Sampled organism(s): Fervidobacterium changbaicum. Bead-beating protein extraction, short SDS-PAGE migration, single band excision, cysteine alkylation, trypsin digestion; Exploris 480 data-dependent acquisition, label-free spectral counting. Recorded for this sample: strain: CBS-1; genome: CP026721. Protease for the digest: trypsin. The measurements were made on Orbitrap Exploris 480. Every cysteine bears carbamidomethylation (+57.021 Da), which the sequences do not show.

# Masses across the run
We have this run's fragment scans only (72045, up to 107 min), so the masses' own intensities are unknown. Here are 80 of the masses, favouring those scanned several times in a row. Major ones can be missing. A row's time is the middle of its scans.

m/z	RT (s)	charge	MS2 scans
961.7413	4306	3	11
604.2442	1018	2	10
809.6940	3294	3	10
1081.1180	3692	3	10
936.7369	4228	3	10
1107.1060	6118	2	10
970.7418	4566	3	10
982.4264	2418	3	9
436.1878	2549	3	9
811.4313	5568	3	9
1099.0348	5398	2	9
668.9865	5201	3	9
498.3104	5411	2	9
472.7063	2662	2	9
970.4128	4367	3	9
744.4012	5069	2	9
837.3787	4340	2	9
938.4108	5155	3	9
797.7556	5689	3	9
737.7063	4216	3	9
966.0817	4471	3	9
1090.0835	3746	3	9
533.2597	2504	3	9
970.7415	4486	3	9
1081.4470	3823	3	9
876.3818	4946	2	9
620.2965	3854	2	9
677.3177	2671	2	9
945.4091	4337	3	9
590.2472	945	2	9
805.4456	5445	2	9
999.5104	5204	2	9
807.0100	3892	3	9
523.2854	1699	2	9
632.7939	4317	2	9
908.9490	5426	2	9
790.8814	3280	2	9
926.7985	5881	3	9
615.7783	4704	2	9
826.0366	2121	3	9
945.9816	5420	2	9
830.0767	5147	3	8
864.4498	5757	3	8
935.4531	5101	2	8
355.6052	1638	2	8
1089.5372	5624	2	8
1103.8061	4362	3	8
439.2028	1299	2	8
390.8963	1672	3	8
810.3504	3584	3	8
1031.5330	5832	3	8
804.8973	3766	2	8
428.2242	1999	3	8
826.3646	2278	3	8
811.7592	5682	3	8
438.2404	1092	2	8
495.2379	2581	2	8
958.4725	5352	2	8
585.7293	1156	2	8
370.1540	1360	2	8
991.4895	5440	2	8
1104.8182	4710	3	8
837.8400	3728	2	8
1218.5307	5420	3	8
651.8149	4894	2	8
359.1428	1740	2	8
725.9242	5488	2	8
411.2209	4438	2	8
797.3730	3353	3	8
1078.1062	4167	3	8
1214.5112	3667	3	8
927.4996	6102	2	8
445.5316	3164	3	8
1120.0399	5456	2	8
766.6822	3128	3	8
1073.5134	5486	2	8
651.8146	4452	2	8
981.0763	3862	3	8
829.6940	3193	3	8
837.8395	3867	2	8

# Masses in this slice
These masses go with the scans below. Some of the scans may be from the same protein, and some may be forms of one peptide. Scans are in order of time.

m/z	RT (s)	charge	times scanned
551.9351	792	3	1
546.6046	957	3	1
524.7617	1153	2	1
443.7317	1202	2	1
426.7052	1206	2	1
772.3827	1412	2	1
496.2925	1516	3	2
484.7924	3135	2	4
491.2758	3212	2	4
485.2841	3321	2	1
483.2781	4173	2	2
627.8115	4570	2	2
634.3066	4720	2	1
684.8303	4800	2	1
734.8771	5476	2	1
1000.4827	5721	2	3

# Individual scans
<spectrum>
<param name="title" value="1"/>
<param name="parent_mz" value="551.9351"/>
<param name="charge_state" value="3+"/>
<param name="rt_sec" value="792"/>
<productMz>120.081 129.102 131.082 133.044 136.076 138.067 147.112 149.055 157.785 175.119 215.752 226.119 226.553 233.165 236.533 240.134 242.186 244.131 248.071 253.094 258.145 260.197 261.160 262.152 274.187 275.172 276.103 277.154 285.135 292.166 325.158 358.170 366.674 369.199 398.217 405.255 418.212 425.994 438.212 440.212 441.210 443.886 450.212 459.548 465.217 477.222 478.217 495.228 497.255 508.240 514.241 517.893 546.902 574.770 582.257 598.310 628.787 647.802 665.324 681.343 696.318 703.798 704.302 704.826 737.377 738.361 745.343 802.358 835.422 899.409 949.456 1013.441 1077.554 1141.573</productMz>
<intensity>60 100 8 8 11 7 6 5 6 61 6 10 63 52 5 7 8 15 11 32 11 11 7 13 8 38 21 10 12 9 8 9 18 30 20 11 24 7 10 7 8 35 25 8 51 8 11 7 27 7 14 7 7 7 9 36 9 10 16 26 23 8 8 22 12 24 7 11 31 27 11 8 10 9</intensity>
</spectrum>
Interpreted peaks: y1 +R at 175.119, y3 +GH at 369.199, y4 +Q at 497.255, y5 +T at 598.310, y6 +M(+15.99) at 745.343, y7 +G at 802.358, y8 +P at 899.409, y8(2+) at 450.212, y9 +N at 1013.441, y10 +K at 1141.573, y11(2+) +D at 628.787, y12(3+) +H at 465.217, y13(3+) +F at 514.241, b2 +LF at 261.160, b3 +H at 398.217, y6-CH4SO at 681.343, y8-H2O(2+) at 441.210, y9-CH4SO at 949.456, y10-CH4SO at 1077.554, b4-H2O at 495.228, b6-H2O at 737.377, b6-NH3 at 738.361, b7-NH3 at 835.422, b7-NH3(2+) at 418.212, a2 at 233.165, internal DKN at 358.170, imm(F) at 120.081
First choice: LFHDKNPGM(+15.99)TQGHR
Posterior probability: 99%
From: Pyruvate ferredoxin oxidoreductase (CBS1_03510, A0ABX5QR03)

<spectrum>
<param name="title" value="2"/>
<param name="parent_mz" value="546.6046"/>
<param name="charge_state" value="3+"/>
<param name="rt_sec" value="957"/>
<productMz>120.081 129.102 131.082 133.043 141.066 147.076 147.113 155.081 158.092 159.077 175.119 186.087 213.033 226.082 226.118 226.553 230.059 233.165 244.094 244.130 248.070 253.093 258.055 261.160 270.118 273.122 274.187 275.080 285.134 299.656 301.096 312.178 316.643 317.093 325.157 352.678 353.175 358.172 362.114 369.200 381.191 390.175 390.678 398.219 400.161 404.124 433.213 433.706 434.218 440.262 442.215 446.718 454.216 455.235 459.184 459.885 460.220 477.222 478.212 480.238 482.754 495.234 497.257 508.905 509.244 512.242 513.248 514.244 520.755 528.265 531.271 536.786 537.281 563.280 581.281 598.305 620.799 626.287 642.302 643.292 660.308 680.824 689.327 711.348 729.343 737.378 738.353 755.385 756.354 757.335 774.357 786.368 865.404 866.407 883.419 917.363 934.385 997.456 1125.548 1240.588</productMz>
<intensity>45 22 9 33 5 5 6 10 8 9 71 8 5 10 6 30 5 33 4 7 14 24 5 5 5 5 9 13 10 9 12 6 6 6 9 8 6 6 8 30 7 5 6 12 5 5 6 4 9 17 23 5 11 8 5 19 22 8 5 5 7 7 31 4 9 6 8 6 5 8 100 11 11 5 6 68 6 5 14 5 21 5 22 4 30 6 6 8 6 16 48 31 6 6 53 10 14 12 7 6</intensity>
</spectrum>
Against scan 1, the neutral mass is about 15.99 Da lighter. The peaks in common include scan 1's b2, b3, y1, y3, y4 and y5. Shifted by that mass, divided by the ion's charge: that scan's y6 to 729.343, y7 to 786.368, y8 to 883.419, y8(2+) to 442.215, y9 to 997.456.
Interpreted peaks: y1 +R at 175.119, y2 +H at 312.178, y3 +G at 369.200, y4 +Q at 497.257, y5 +T at 598.305, y5(2+) at 299.656, y6 +M at 729.343, y7 +G at 786.368, y8 +P at 883.419, y8(2+) at 442.215, y9 +N at 997.456, y10 +K at 1125.548, y10(2+) at 563.280, y11 +D at 1240.588, y11(2+) at 620.799, y12(2+) +H at 689.327, y12(3+) at 459.885, b2 +LF at 261.160, b3 +H at 398.219, b4 +D at 513.248, b6 +KN at 755.385, b8(2+) +PG at 455.235, b9(2+) +M at 520.755, y1-NH3 at 158.092, y5-NH3 at 581.281, y8-H2O at 865.404, y8-H2O(2+) at 433.213, y8-NH3(2+) at 433.706, b4-H2O at 495.234, b6-H2O at 737.378, b6-NH3 at 738.353, b8-NH3(2+) at 446.718, b9-NH3(2+) at 512.242, a2 at 233.165, internal PG at 155.081, internal QG at 186.087, internal DK at 244.130, internal HD at 253.093, internal FH at 285.134, internal DKN at 358.172, internal HDK at 381.191, internal FHD at 400.161, imm(F) at 120.081, y12(3+) iso1 at 460.220, y8-H2O iso1 at 866.407
First choice: LFHDKNPGMTQGHR
Posterior probability: 99%
From: Pyruvate ferredoxin oxidoreductase (CBS1_03510, A0ABX5QR03)

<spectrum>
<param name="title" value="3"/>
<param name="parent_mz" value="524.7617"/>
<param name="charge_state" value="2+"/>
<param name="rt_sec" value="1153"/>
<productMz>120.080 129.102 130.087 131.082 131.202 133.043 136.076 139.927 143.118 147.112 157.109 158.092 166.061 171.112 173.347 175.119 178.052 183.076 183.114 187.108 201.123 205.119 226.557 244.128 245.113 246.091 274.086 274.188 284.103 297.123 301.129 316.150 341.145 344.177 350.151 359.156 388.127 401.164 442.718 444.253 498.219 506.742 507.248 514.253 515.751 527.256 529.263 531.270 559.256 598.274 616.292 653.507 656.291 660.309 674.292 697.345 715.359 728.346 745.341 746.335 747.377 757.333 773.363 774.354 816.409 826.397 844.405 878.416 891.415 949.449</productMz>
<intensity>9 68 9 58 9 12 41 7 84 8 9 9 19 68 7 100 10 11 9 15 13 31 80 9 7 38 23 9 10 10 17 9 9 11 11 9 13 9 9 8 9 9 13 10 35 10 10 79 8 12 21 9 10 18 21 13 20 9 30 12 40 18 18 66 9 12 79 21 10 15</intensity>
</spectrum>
Interpreted peaks: y2 +VS at 205.119, y8 at 878.416, y9 +A at 949.449, b2 +VA at 171.112, b4 +DD at 401.164, b5 +K at 529.263, b6 +S at 616.292, b7 +V at 715.359, b8 +E at 844.405, y2-H2O at 187.108, y3-H2O at 316.150, b6-H2O at 598.274, b7-H2O at 697.345, b8-H2O at 826.397, a2 at 143.118, a8 at 816.409, prec-H2O(2+) at 515.751, internal DDK at 359.156
First choice: VADDKSVEVS
Posterior probability: 99%
From: Pyruvate ferredoxin oxidoreductase (CBS1_03510, A0ABX5QR03)

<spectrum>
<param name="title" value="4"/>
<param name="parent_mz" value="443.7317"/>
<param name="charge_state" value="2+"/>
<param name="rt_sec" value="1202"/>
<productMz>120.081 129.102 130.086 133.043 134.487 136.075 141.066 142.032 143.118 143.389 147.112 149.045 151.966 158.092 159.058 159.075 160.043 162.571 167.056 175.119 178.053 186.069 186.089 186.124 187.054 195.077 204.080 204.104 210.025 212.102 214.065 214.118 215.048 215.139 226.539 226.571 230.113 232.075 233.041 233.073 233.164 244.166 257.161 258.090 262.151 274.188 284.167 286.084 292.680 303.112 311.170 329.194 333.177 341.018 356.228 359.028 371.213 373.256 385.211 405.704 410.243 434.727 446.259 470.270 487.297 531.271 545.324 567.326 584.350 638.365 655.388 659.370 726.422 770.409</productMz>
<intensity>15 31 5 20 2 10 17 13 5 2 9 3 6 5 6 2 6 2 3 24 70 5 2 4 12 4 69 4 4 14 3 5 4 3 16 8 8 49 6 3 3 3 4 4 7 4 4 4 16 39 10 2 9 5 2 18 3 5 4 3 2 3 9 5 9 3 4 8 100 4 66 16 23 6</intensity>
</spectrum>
Interpreted peaks: y1 +R at 175.119, y2 +V at 274.188, y3 +V at 373.256, y4 +N at 487.297, y5 +P at 584.350, y5(2+) at 292.680, y6 +A at 655.388, y7 +A at 726.422, b2 +CA at 232.075, b3 +A at 303.112, y1-NH3 at 158.092, y2-NH3 at 257.161, y3-NH3 at 356.228, y4-NH3 at 470.270, y5-NH3 at 567.326, y5-NH3(2+) at 284.167, y6-NH3 at 638.365, b2-H2O at 214.065, a1 at 133.043, a2 at 204.080, prec-H2O(2+) at 434.727, internal NV-CO at 186.124, internal PN at 212.102, internal NV at 214.118, internal PNV at 311.170
First choice: CAAPNVVR
Posterior probability: 99%
From: Pyruvate ferredoxin oxidoreductase (CBS1_03510, A0ABX5QR03)

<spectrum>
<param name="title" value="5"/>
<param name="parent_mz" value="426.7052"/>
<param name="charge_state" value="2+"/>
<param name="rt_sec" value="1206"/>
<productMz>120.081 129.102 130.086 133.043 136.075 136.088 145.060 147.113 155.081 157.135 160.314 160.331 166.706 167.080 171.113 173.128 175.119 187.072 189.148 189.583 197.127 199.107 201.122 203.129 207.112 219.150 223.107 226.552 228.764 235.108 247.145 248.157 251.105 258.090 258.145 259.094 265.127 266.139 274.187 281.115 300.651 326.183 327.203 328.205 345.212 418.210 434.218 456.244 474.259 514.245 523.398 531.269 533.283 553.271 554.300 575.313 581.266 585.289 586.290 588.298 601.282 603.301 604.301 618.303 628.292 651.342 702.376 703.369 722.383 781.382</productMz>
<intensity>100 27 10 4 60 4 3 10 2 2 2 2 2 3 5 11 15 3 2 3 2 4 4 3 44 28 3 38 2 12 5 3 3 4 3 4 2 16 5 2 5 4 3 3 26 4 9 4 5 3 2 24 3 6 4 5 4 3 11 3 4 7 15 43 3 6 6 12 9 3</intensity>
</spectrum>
Interpreted peaks: y1 +R at 175.119, y2 +V at 274.187, y3 +C at 434.218, y4 +P at 531.269, y4(2+) at 266.139, y5 +S at 618.303, b2 +AY at 235.108, y4-NH3 at 514.245, y5-NH3 at 601.282, y5-H2O(2+) at 300.651, a2 at 207.112, imm(C(cam)) at 133.043, imm(Y) at 136.075
First choice: AYSPCVR
Posterior probability: 98%
From: Pyruvate ferredoxin oxidoreductase (CBS1_03510, A0ABX5QR03)

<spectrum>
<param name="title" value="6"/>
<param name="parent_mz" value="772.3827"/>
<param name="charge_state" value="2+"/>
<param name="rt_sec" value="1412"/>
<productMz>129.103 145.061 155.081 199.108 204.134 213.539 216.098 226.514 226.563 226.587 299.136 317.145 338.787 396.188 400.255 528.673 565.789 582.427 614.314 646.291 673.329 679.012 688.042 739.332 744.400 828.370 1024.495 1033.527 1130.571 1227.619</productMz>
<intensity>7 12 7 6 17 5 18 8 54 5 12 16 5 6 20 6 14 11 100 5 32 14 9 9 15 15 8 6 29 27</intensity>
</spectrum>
Interpreted peaks: y2 +GK at 204.134, y4 +PV at 400.255, y11 at 1033.527, y12 +P at 1130.571, y12(2+) at 565.789, y13 +P at 1227.619, y13(2+) at 614.314, b2 +SG at 145.061, b3 +A at 216.098, b4 +T at 317.145, y1-H2O at 129.103, b4-H2O at 299.136, b5-H2O at 396.188, internal PG at 155.081, internal TP at 199.108
First choice: SGATPPGSDTTTAPVGK
Posterior probability: 90%
From: Pyruvate ferredoxin oxidoreductase (CBS1_03510, A0ABX5QR03)

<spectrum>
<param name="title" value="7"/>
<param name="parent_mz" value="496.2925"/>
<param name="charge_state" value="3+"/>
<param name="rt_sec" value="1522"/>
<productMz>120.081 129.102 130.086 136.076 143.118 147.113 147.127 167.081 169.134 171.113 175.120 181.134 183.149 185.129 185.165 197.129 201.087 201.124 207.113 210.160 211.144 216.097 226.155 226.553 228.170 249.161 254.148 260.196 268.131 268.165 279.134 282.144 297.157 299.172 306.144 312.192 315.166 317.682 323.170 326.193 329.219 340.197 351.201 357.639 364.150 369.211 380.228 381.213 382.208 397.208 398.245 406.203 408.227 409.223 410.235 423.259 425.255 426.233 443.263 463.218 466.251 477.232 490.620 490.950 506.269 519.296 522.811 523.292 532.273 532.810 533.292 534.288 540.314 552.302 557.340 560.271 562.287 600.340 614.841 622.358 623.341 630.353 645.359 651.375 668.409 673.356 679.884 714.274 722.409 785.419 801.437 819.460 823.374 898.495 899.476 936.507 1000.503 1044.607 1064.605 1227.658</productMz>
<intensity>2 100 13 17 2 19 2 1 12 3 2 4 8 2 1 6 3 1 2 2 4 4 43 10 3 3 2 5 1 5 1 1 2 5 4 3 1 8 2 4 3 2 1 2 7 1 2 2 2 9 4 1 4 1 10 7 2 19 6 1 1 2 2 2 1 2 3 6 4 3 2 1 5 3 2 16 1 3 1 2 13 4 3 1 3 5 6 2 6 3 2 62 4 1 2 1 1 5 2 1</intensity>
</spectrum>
Interpreted peaks: y1 +K at 147.113, y2 +I at 260.196, y3 +Y at 423.259, y4 +E at 552.302, y5 +A at 623.341, y6 +V at 722.409, y7 +P at 819.460, y7(2+) at 410.235, y9 +PK at 1044.607, y9(2+) at 522.811, y11(2+) +TN at 630.353, y12(2+) +V at 679.884, b2 +KV at 228.170, b3 +T at 329.219, b4 +N at 443.263, b5 +P at 540.314, b6 +K at 668.409, b10 at 1064.605, b10(2+) at 532.810, y1-H2O at 129.102, y1-NH3 at 130.086, y4-H2O at 534.288, b2-H2O at 210.160, b2-NH3 at 211.144, b3-NH3 at 312.192, b4-H2O at 425.255, b4-NH3 at 426.233, b5-NH3 at 523.292, b6-NH3 at 651.375, b6-NH3(2+) at 326.193, prec-NH3(3+) at 490.620, internal VA-CO at 143.118, internal PV-CO at 169.134, internal VA at 171.113, internal PV at 197.129, internal AE at 201.087, internal VT at 201.124, internal TN at 216.097, internal PK at 226.155, internal PVA at 268.165, internal VTN-H2O at 297.157, internal VTN at 315.166, internal NPK at 340.197, internal AEY at 364.150, internal PVAE at 397.208, internal VAEY at 463.218, internal AEYI at 477.232, internal PVAEY at 560.271, internal PKPVAE at 622.358, internal PVAEYI at 673.356, imm(Y) at 136.076, prec-NH3(3+) iso1 at 490.950
First choice: KVTNPKPVAEYIK
Posterior probability: 99%
From: Pyruvate ferredoxin oxidoreductase (CBS1_03510, A0ABX5QR03)

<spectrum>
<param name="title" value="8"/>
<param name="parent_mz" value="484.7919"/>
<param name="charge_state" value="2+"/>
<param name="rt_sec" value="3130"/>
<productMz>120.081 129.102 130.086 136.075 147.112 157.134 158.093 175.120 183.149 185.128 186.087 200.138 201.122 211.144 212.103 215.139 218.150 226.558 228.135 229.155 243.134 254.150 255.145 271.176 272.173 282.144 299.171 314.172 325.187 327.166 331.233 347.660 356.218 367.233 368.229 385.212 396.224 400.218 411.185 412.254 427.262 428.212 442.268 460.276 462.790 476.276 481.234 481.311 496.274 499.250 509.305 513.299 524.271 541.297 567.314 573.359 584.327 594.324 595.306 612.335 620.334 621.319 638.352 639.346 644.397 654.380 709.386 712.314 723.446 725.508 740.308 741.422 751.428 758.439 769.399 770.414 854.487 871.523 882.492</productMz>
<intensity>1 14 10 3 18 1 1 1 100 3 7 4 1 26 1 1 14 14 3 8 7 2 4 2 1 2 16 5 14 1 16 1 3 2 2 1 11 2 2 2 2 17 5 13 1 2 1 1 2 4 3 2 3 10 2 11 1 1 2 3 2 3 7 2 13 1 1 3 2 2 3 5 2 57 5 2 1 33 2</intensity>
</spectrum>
Interpreted peaks: y1 +K at 147.112, y2 +A at 218.150, y3 +L at 331.233, y4 +E at 460.276, y5 +I at 573.359, y6 +A at 644.397, y7 +N at 758.439, y8 +L at 871.523, b2 +PL at 211.144, b3 +N at 325.187, b4 +A at 396.224, b5 +I at 509.305, b6 +E at 638.352, b7 +L at 751.428, y1-H2O at 129.102, y1-NH3 at 130.086, y2-H2O at 200.138, y2-NH3 at 201.122, y4-H2O at 442.268, y8-H2O(2+) at 427.262, b6-H2O at 620.334, b6-NH3 at 621.319, a2 at 183.149, a4 at 368.229, a5 at 481.311, prec-NH3(2+) at 476.276, internal AI-CO at 157.134, internal NA-CO at 158.093, internal AI at 185.128, internal NA at 186.087, internal IE-CO at 215.139, internal LN at 228.135, internal IE at 243.134, internal LNA at 299.171, internal AIE at 314.172, internal IEL at 356.218, internal LNAI at 412.254, internal NAIE at 428.212
First choice: PLNAIELAK
Posterior probability: 99%
From: Pyruvate ferredoxin oxidoreductase (CBS1_03510, A0ABX5QR03)

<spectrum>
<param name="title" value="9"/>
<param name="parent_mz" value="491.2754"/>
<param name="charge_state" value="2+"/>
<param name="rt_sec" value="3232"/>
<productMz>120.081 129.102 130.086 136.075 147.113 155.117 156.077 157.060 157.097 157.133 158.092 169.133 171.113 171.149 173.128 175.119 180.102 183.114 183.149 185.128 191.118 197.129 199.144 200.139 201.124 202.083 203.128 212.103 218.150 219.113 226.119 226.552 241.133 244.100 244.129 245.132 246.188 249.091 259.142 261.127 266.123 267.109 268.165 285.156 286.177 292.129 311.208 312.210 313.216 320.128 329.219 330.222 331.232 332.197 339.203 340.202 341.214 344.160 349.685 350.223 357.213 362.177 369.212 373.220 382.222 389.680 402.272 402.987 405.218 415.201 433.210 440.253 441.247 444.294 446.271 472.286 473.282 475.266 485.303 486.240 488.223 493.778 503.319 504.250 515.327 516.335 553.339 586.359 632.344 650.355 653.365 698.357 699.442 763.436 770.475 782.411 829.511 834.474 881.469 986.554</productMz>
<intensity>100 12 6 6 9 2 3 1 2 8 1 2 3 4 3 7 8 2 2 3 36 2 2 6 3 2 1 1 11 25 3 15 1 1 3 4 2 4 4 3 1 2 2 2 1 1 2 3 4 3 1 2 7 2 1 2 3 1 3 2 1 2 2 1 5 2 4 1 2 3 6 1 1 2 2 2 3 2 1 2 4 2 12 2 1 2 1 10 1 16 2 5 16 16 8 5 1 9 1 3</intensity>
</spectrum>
Interpreted peaks: y1 +K at 147.113, y2 +A at 218.150, y3 +I at 331.232, y4 +A at 402.272, y5 +T at 503.319, y6 +M(+15.99) at 650.355, y7 +L at 763.436, y7(2+) at 382.222, y8 +A at 834.474, b2 +FA at 219.113, b3 +L at 332.197, y1-H2O at 129.102, y1-NH3 at 130.086, y2-H2O at 200.139, y2-NH3 at 201.124, y5-H2O at 485.303, y6-CH4SO at 586.359, y6-H2O at 632.344, y7-CH4SO at 699.442, y7-CH4SO(2+) at 350.223, y7-H2O(2+) at 373.220, y8-CH4SO at 770.475, a2 at 191.118, internal AL-CO at 157.133, internal AL at 185.128, internal M(+15.99)T at 249.091, internal LM(+15.99) at 261.127, internal TAI-H2O at 268.165, internal TAI at 286.177, internal M(+15.99)TA at 320.128, internal TAIA at 357.213, internal ALM(+15.99)T at 433.210, imm(F) at 120.081
First choice: FALM(+15.99)TAIAK
Posterior probability: 99%
From: Pyruvate ferredoxin oxidoreductase (CBS1_03510, A0ABX5QR03)

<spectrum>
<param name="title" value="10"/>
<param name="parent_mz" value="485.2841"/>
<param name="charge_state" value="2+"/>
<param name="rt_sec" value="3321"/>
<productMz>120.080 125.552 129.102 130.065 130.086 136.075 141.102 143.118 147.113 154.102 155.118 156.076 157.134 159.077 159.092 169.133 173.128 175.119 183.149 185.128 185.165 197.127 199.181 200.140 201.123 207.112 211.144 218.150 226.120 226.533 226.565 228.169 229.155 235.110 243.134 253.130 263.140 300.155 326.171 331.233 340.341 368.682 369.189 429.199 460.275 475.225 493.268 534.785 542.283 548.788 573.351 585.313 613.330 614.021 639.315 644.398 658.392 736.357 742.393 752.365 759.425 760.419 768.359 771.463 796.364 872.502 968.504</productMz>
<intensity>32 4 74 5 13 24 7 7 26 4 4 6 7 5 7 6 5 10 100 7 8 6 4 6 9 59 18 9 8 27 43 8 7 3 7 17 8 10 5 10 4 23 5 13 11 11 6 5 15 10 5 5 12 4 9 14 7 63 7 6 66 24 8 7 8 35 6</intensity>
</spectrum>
Relative to scan 8, this peptide measures about 0.98 Da heavier. The peaks in common include that scan's b2, y1, y2, y3, y4 and y6. Shifted by that mass: that scan's b3 to 326.171, y7 to 759.425, y8 to 872.502.
Interpreted peaks: y1 +K at 147.113, y2 +A at 218.150, y3 +L at 331.233, y4 +E at 460.275, y6 +AI at 644.398, y7 +N(+0.98) at 759.425, y8 +L at 872.502, b2 +PL at 211.144, b3 +N(+0.98) at 326.171, y1-H2O at 129.102, y1-NH3 at 130.086, y2-H2O at 200.140, y2-NH3 at 201.123, y7-NH3 at 742.393, b5-NH3 at 493.268, a2 at 183.149, internal LN(+0.98)A at 300.155, internal N(+0.98)AIE at 429.199
First choice: PLN(+0.98)AIELAK
Posterior probability: 99%
From: Pyruvate ferredoxin oxidoreductase (CBS1_03510, A0ABX5QR03)

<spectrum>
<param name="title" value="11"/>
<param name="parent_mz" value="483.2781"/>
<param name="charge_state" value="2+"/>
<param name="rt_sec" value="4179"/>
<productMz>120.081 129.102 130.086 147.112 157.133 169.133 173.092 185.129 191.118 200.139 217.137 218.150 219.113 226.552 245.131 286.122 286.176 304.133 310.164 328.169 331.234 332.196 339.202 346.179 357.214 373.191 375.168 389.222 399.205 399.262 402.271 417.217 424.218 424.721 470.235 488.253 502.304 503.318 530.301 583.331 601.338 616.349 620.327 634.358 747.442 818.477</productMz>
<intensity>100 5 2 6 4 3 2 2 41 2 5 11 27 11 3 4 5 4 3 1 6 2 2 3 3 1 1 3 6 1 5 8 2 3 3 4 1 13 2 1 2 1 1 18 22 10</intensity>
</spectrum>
Compared with scan 9, the neutral mass is about 15.99 Da lighter. Recurring here: that scan's b2, b3, y1, y2, y3, y4 and y5. Shifted by that mass: that scan's y6 to 634.358, y7 to 747.442, y8 to 818.477.
Interpreted peaks: y1 +K at 147.112, y2 +A at 218.150, y3 +I at 331.234, y4 +A at 402.271, y5 +T at 503.318, y6 +M at 634.358, y7 +L at 747.442, y8 +A at 818.477, b2 +FA at 219.113, b3 +L at 332.196, y1-H2O at 129.102, y1-NH3 at 130.086, y2-H2O at 200.139, y6-H2O at 616.349, a2 at 191.118, internal AL-CO at 157.133, internal TA at 173.092, internal AL at 185.129, internal LM-CO at 217.137, internal LM at 245.131, internal MTA-H2O at 286.122, internal TAI at 286.176, internal MTA at 304.133, internal LMT-H2O at 328.169, internal LMT at 346.179, internal TAIA at 357.214, internal ALMT at 417.217, imm(F) at 120.081
First choice: FALMTAIAK
Posterior probability: 99%
From: Pyruvate ferredoxin oxidoreductase (CBS1_03510, A0ABX5QR03)

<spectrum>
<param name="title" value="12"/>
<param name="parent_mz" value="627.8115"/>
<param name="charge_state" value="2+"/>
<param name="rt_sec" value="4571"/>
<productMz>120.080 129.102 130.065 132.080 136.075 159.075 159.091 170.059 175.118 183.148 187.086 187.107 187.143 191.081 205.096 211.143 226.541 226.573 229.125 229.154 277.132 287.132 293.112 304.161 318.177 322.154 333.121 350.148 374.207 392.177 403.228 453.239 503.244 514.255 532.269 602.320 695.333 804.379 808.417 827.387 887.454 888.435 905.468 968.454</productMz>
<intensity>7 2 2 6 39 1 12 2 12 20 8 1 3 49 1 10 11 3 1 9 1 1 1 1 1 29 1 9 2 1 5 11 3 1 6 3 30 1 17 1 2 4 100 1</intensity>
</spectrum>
Interpreted peaks: y1 +R at 175.118, y2 +E at 304.161, y3 +V at 403.228, y4 +E at 532.269, y5 +Y at 695.333, y6 +L at 808.417, y7 +P at 905.468, y7(2+) at 453.239, b2 +YW at 350.148, y2-NH3 at 287.132, y4-H2O at 514.255, y7-H2O at 887.454, y7-NH3 at 888.435, a2 at 322.154, internal PL-CO at 183.148, internal PL at 211.143, internal YE at 293.112, internal PLY at 374.207, internal YEV at 392.177, internal PLYE at 503.244, imm(Y) at 136.075, imm(W) at 159.091
First choice: YWPLYEVER
Posterior probability: 98%
From: Pyruvate ferredoxin oxidoreductase (CBS1_03510, A0ABX5QR03)

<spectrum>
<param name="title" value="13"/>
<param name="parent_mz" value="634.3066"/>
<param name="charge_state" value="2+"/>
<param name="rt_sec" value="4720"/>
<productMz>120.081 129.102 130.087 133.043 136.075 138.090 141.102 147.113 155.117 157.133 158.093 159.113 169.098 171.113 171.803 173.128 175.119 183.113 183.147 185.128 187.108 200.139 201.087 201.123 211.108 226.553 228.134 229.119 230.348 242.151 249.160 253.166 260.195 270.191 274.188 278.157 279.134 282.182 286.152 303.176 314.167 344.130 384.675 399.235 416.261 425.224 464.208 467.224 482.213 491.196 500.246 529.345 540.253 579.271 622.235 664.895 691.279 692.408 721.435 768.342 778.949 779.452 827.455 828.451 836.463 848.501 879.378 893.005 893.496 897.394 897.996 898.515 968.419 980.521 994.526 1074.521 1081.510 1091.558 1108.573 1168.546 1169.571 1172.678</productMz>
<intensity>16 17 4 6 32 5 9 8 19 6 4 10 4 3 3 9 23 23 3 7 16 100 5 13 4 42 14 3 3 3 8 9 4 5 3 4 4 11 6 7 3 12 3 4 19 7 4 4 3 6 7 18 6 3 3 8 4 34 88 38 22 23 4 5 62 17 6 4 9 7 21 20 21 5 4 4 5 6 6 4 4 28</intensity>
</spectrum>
Interpreted peaks: y1 +K at 147.113, y2 +M at 278.157, y3 +F at 425.224, y4 +D at 540.253, y6 +PM at 768.342, y6(2+) at 384.675, y7 +E at 897.394, y8 +A at 968.419, y9 +I at 1081.510, y10 +S at 1168.546, b2 +VS at 187.108, y1-H2O at 129.102, y1-NH3 at 130.087, y7-H2O at 879.378, b2-H2O at 169.098, b3-H2O at 282.182, a2 at 159.113, imm(F) at 120.081
First choice: VSIAEPMDFMK
Posterior probability: 99%
From: Pyruvate ferredoxin oxidoreductase (CBS1_03510, A0ABX5QR03)

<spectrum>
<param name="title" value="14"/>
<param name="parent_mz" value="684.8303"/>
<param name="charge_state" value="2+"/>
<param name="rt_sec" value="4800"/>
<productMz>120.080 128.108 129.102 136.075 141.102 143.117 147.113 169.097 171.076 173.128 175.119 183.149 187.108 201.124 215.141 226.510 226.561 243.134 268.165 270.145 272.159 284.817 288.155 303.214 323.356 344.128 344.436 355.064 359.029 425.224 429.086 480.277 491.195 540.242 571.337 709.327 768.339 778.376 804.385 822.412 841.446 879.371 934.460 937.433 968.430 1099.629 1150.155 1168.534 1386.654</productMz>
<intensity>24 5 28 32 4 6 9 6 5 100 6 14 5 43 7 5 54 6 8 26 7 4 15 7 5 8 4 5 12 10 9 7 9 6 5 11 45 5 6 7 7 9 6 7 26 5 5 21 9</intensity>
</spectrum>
Compared with scan 13, the neutral mass is about 101.05 Da heavier. Shared peaks include scan 13's y1, y3, y4, y6, y8 and y10. Moved by the same mass: that scan's b2 to 288.155 (b3 here).
Interpreted peaks: y1 +K at 147.113, y3 +FM at 425.224, y4 +D at 540.242, y6 +PM at 768.339, y8 +AE at 968.430, y10 +SI at 1168.534, b2 +TV at 201.124, b3 +S at 288.155, y1-H2O at 129.102, y7-H2O at 879.371, b3-H2O at 270.145, a2 at 173.128, internal VS-H2O at 169.097, internal VS at 187.108, internal SIA at 272.159, internal PMD at 344.128, internal PMDF at 491.195, imm(F) at 120.080
First choice: TVSIAEPMDFMK
Posterior probability: 99%
From: Pyruvate ferredoxin oxidoreductase (CBS1_03510, A0ABX5QR03)

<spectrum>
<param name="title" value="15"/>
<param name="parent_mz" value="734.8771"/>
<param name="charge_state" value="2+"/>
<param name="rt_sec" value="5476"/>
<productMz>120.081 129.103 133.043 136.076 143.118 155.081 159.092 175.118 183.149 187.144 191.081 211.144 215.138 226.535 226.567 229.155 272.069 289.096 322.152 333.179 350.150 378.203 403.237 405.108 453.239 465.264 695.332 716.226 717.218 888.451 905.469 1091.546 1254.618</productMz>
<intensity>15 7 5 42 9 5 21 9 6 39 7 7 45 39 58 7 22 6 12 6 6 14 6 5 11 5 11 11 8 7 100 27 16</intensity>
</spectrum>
Relative to scan 12, this peptide measures about 214.13 Da heavier. The peaks in common include that scan's y1, y3, y5, y7 and y7(2+).
Interpreted peaks: y1 +R at 175.118, y3 +VE at 403.237, y5 +YE at 695.332, y7 +PL at 905.469, y7(2+) at 453.239, y8 +W at 1091.546, y9 +Y at 1254.618, b2 +TL at 215.138, b3 +Y at 378.203, y7-NH3 at 888.451, a2 at 187.144, internal PL-CO at 183.149, internal PL at 211.144, internal YW-CO at 322.152, internal YW at 350.150, imm(Y) at 136.076, imm(W) at 159.092
First choice: TLYWPLYEVER
Posterior probability: 99%
From: Pyruvate ferredoxin oxidoreductase (CBS1_03510, A0ABX5QR03)

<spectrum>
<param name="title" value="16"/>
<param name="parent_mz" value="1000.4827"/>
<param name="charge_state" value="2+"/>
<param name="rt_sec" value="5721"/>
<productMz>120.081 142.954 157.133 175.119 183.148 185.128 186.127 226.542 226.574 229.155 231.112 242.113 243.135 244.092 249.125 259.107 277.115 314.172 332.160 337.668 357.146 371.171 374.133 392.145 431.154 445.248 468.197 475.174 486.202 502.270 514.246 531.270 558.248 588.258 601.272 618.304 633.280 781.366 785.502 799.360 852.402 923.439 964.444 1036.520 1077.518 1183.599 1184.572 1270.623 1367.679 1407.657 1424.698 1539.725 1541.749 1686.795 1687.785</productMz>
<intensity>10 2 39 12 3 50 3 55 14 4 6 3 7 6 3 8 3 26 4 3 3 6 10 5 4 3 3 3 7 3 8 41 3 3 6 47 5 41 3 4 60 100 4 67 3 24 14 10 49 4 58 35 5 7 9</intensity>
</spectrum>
Against scan 5, this peptide measures about 1147.56 Da heavier. Shared peaks include that scan's y1, y4 and y5.
Interpreted peaks: y1 +R at 175.119, y4 +PCV at 531.270, y5 +S at 618.304, y6 +Y at 781.366, y7 +A at 852.402, y8 +A at 923.439, y9 +I at 1036.520, y10 +F at 1183.599, y11 +S at 1270.623, y12 +P at 1367.679, y13 +G at 1424.698, y14 +D at 1539.725, y15 +F at 1686.795, b2 +AL at 185.128, b3 +E at 314.172, b9 at 964.444, b10 +I at 1077.518, y4-NH3 at 514.246, y5-NH3 at 601.272, b8-H2O at 799.360, a2 at 157.133, internal GPS at 242.113, internal LE at 243.135, internal PSF at 332.160, internal EFD-H2O at 374.133, internal EFD at 392.145, internal PSFI at 445.248, imm(F) at 120.081, y15 iso1 at 1687.785
First choice: ALEFDGPSFIAAYSPCVR
Posterior probability: 99%
From: Pyruvate ferredoxin oxidoreductase (CBS1_03510, A0ABX5QR03)

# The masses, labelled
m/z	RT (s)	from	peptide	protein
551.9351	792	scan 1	LFHDKNPGM(+15.99)TQGHR	Pyruvate ferredoxin oxidoreductase (A0ABX5QR03)
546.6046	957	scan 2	LFHDKNPGMTQGHR	Pyruvate ferredoxin oxidoreductase (A0ABX5QR03)
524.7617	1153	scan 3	VADDKSVEVS	Pyruvate ferredoxin oxidoreductase (A0ABX5QR03)
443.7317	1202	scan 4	CAAPNVVR	Pyruvate ferredoxin oxidoreductase (A0ABX5QR03)
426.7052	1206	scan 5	AYSPCVR	Pyruvate ferredoxin oxidoreductase (A0ABX5QR03)
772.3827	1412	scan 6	SGATPPGSDTTTAPVGK	Pyruvate ferredoxin oxidoreductase (A0ABX5QR03)
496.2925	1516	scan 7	KVTNPKPVAEYIK	Pyruvate ferredoxin oxidoreductase (A0ABX5QR03)
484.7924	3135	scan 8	PLNAIELAK	Pyruvate ferredoxin oxidoreductase (A0ABX5QR03)
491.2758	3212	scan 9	FALM(+15.99)TAIAK	Pyruvate ferredoxin oxidoreductase (A0ABX5QR03)
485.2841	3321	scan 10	PLN(+0.98)AIELAK	Pyruvate ferredoxin oxidoreductase (A0ABX5QR03)
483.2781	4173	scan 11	FALMTAIAK	Pyruvate ferredoxin oxidoreductase (A0ABX5QR03)
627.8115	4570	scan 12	YWPLYEVER	Pyruvate ferredoxin oxidoreductase (A0ABX5QR03)
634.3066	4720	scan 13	VSIAEPMDFMK	Pyruvate ferredoxin oxidoreductase (A0ABX5QR03)
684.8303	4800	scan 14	TVSIAEPMDFMK	Pyruvate ferredoxin oxidoreductase (A0ABX5QR03)
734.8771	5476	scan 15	TLYWPLYEVER	Pyruvate ferredoxin oxidoreductase (A0ABX5QR03)
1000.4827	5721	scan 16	ALEFDGPSFIAAYSPCVR	Pyruvate ferredoxin oxidoreductase (A0ABX5QR03)

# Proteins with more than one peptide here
- Scans 1, 2, 3, 4, 5, 6, 7, 8, 9, 10, 11, 12, 13, 14, 15 and 16: 13 peptides of Pyruvate ferredoxin oxidoreductase (CBS1_03510, A0ABX5QR03). These scans cover residues 2-24, 29-45, 155-171, 197-208, 213-230, 234-243, 249-259 and 267-279 of its 324 residues.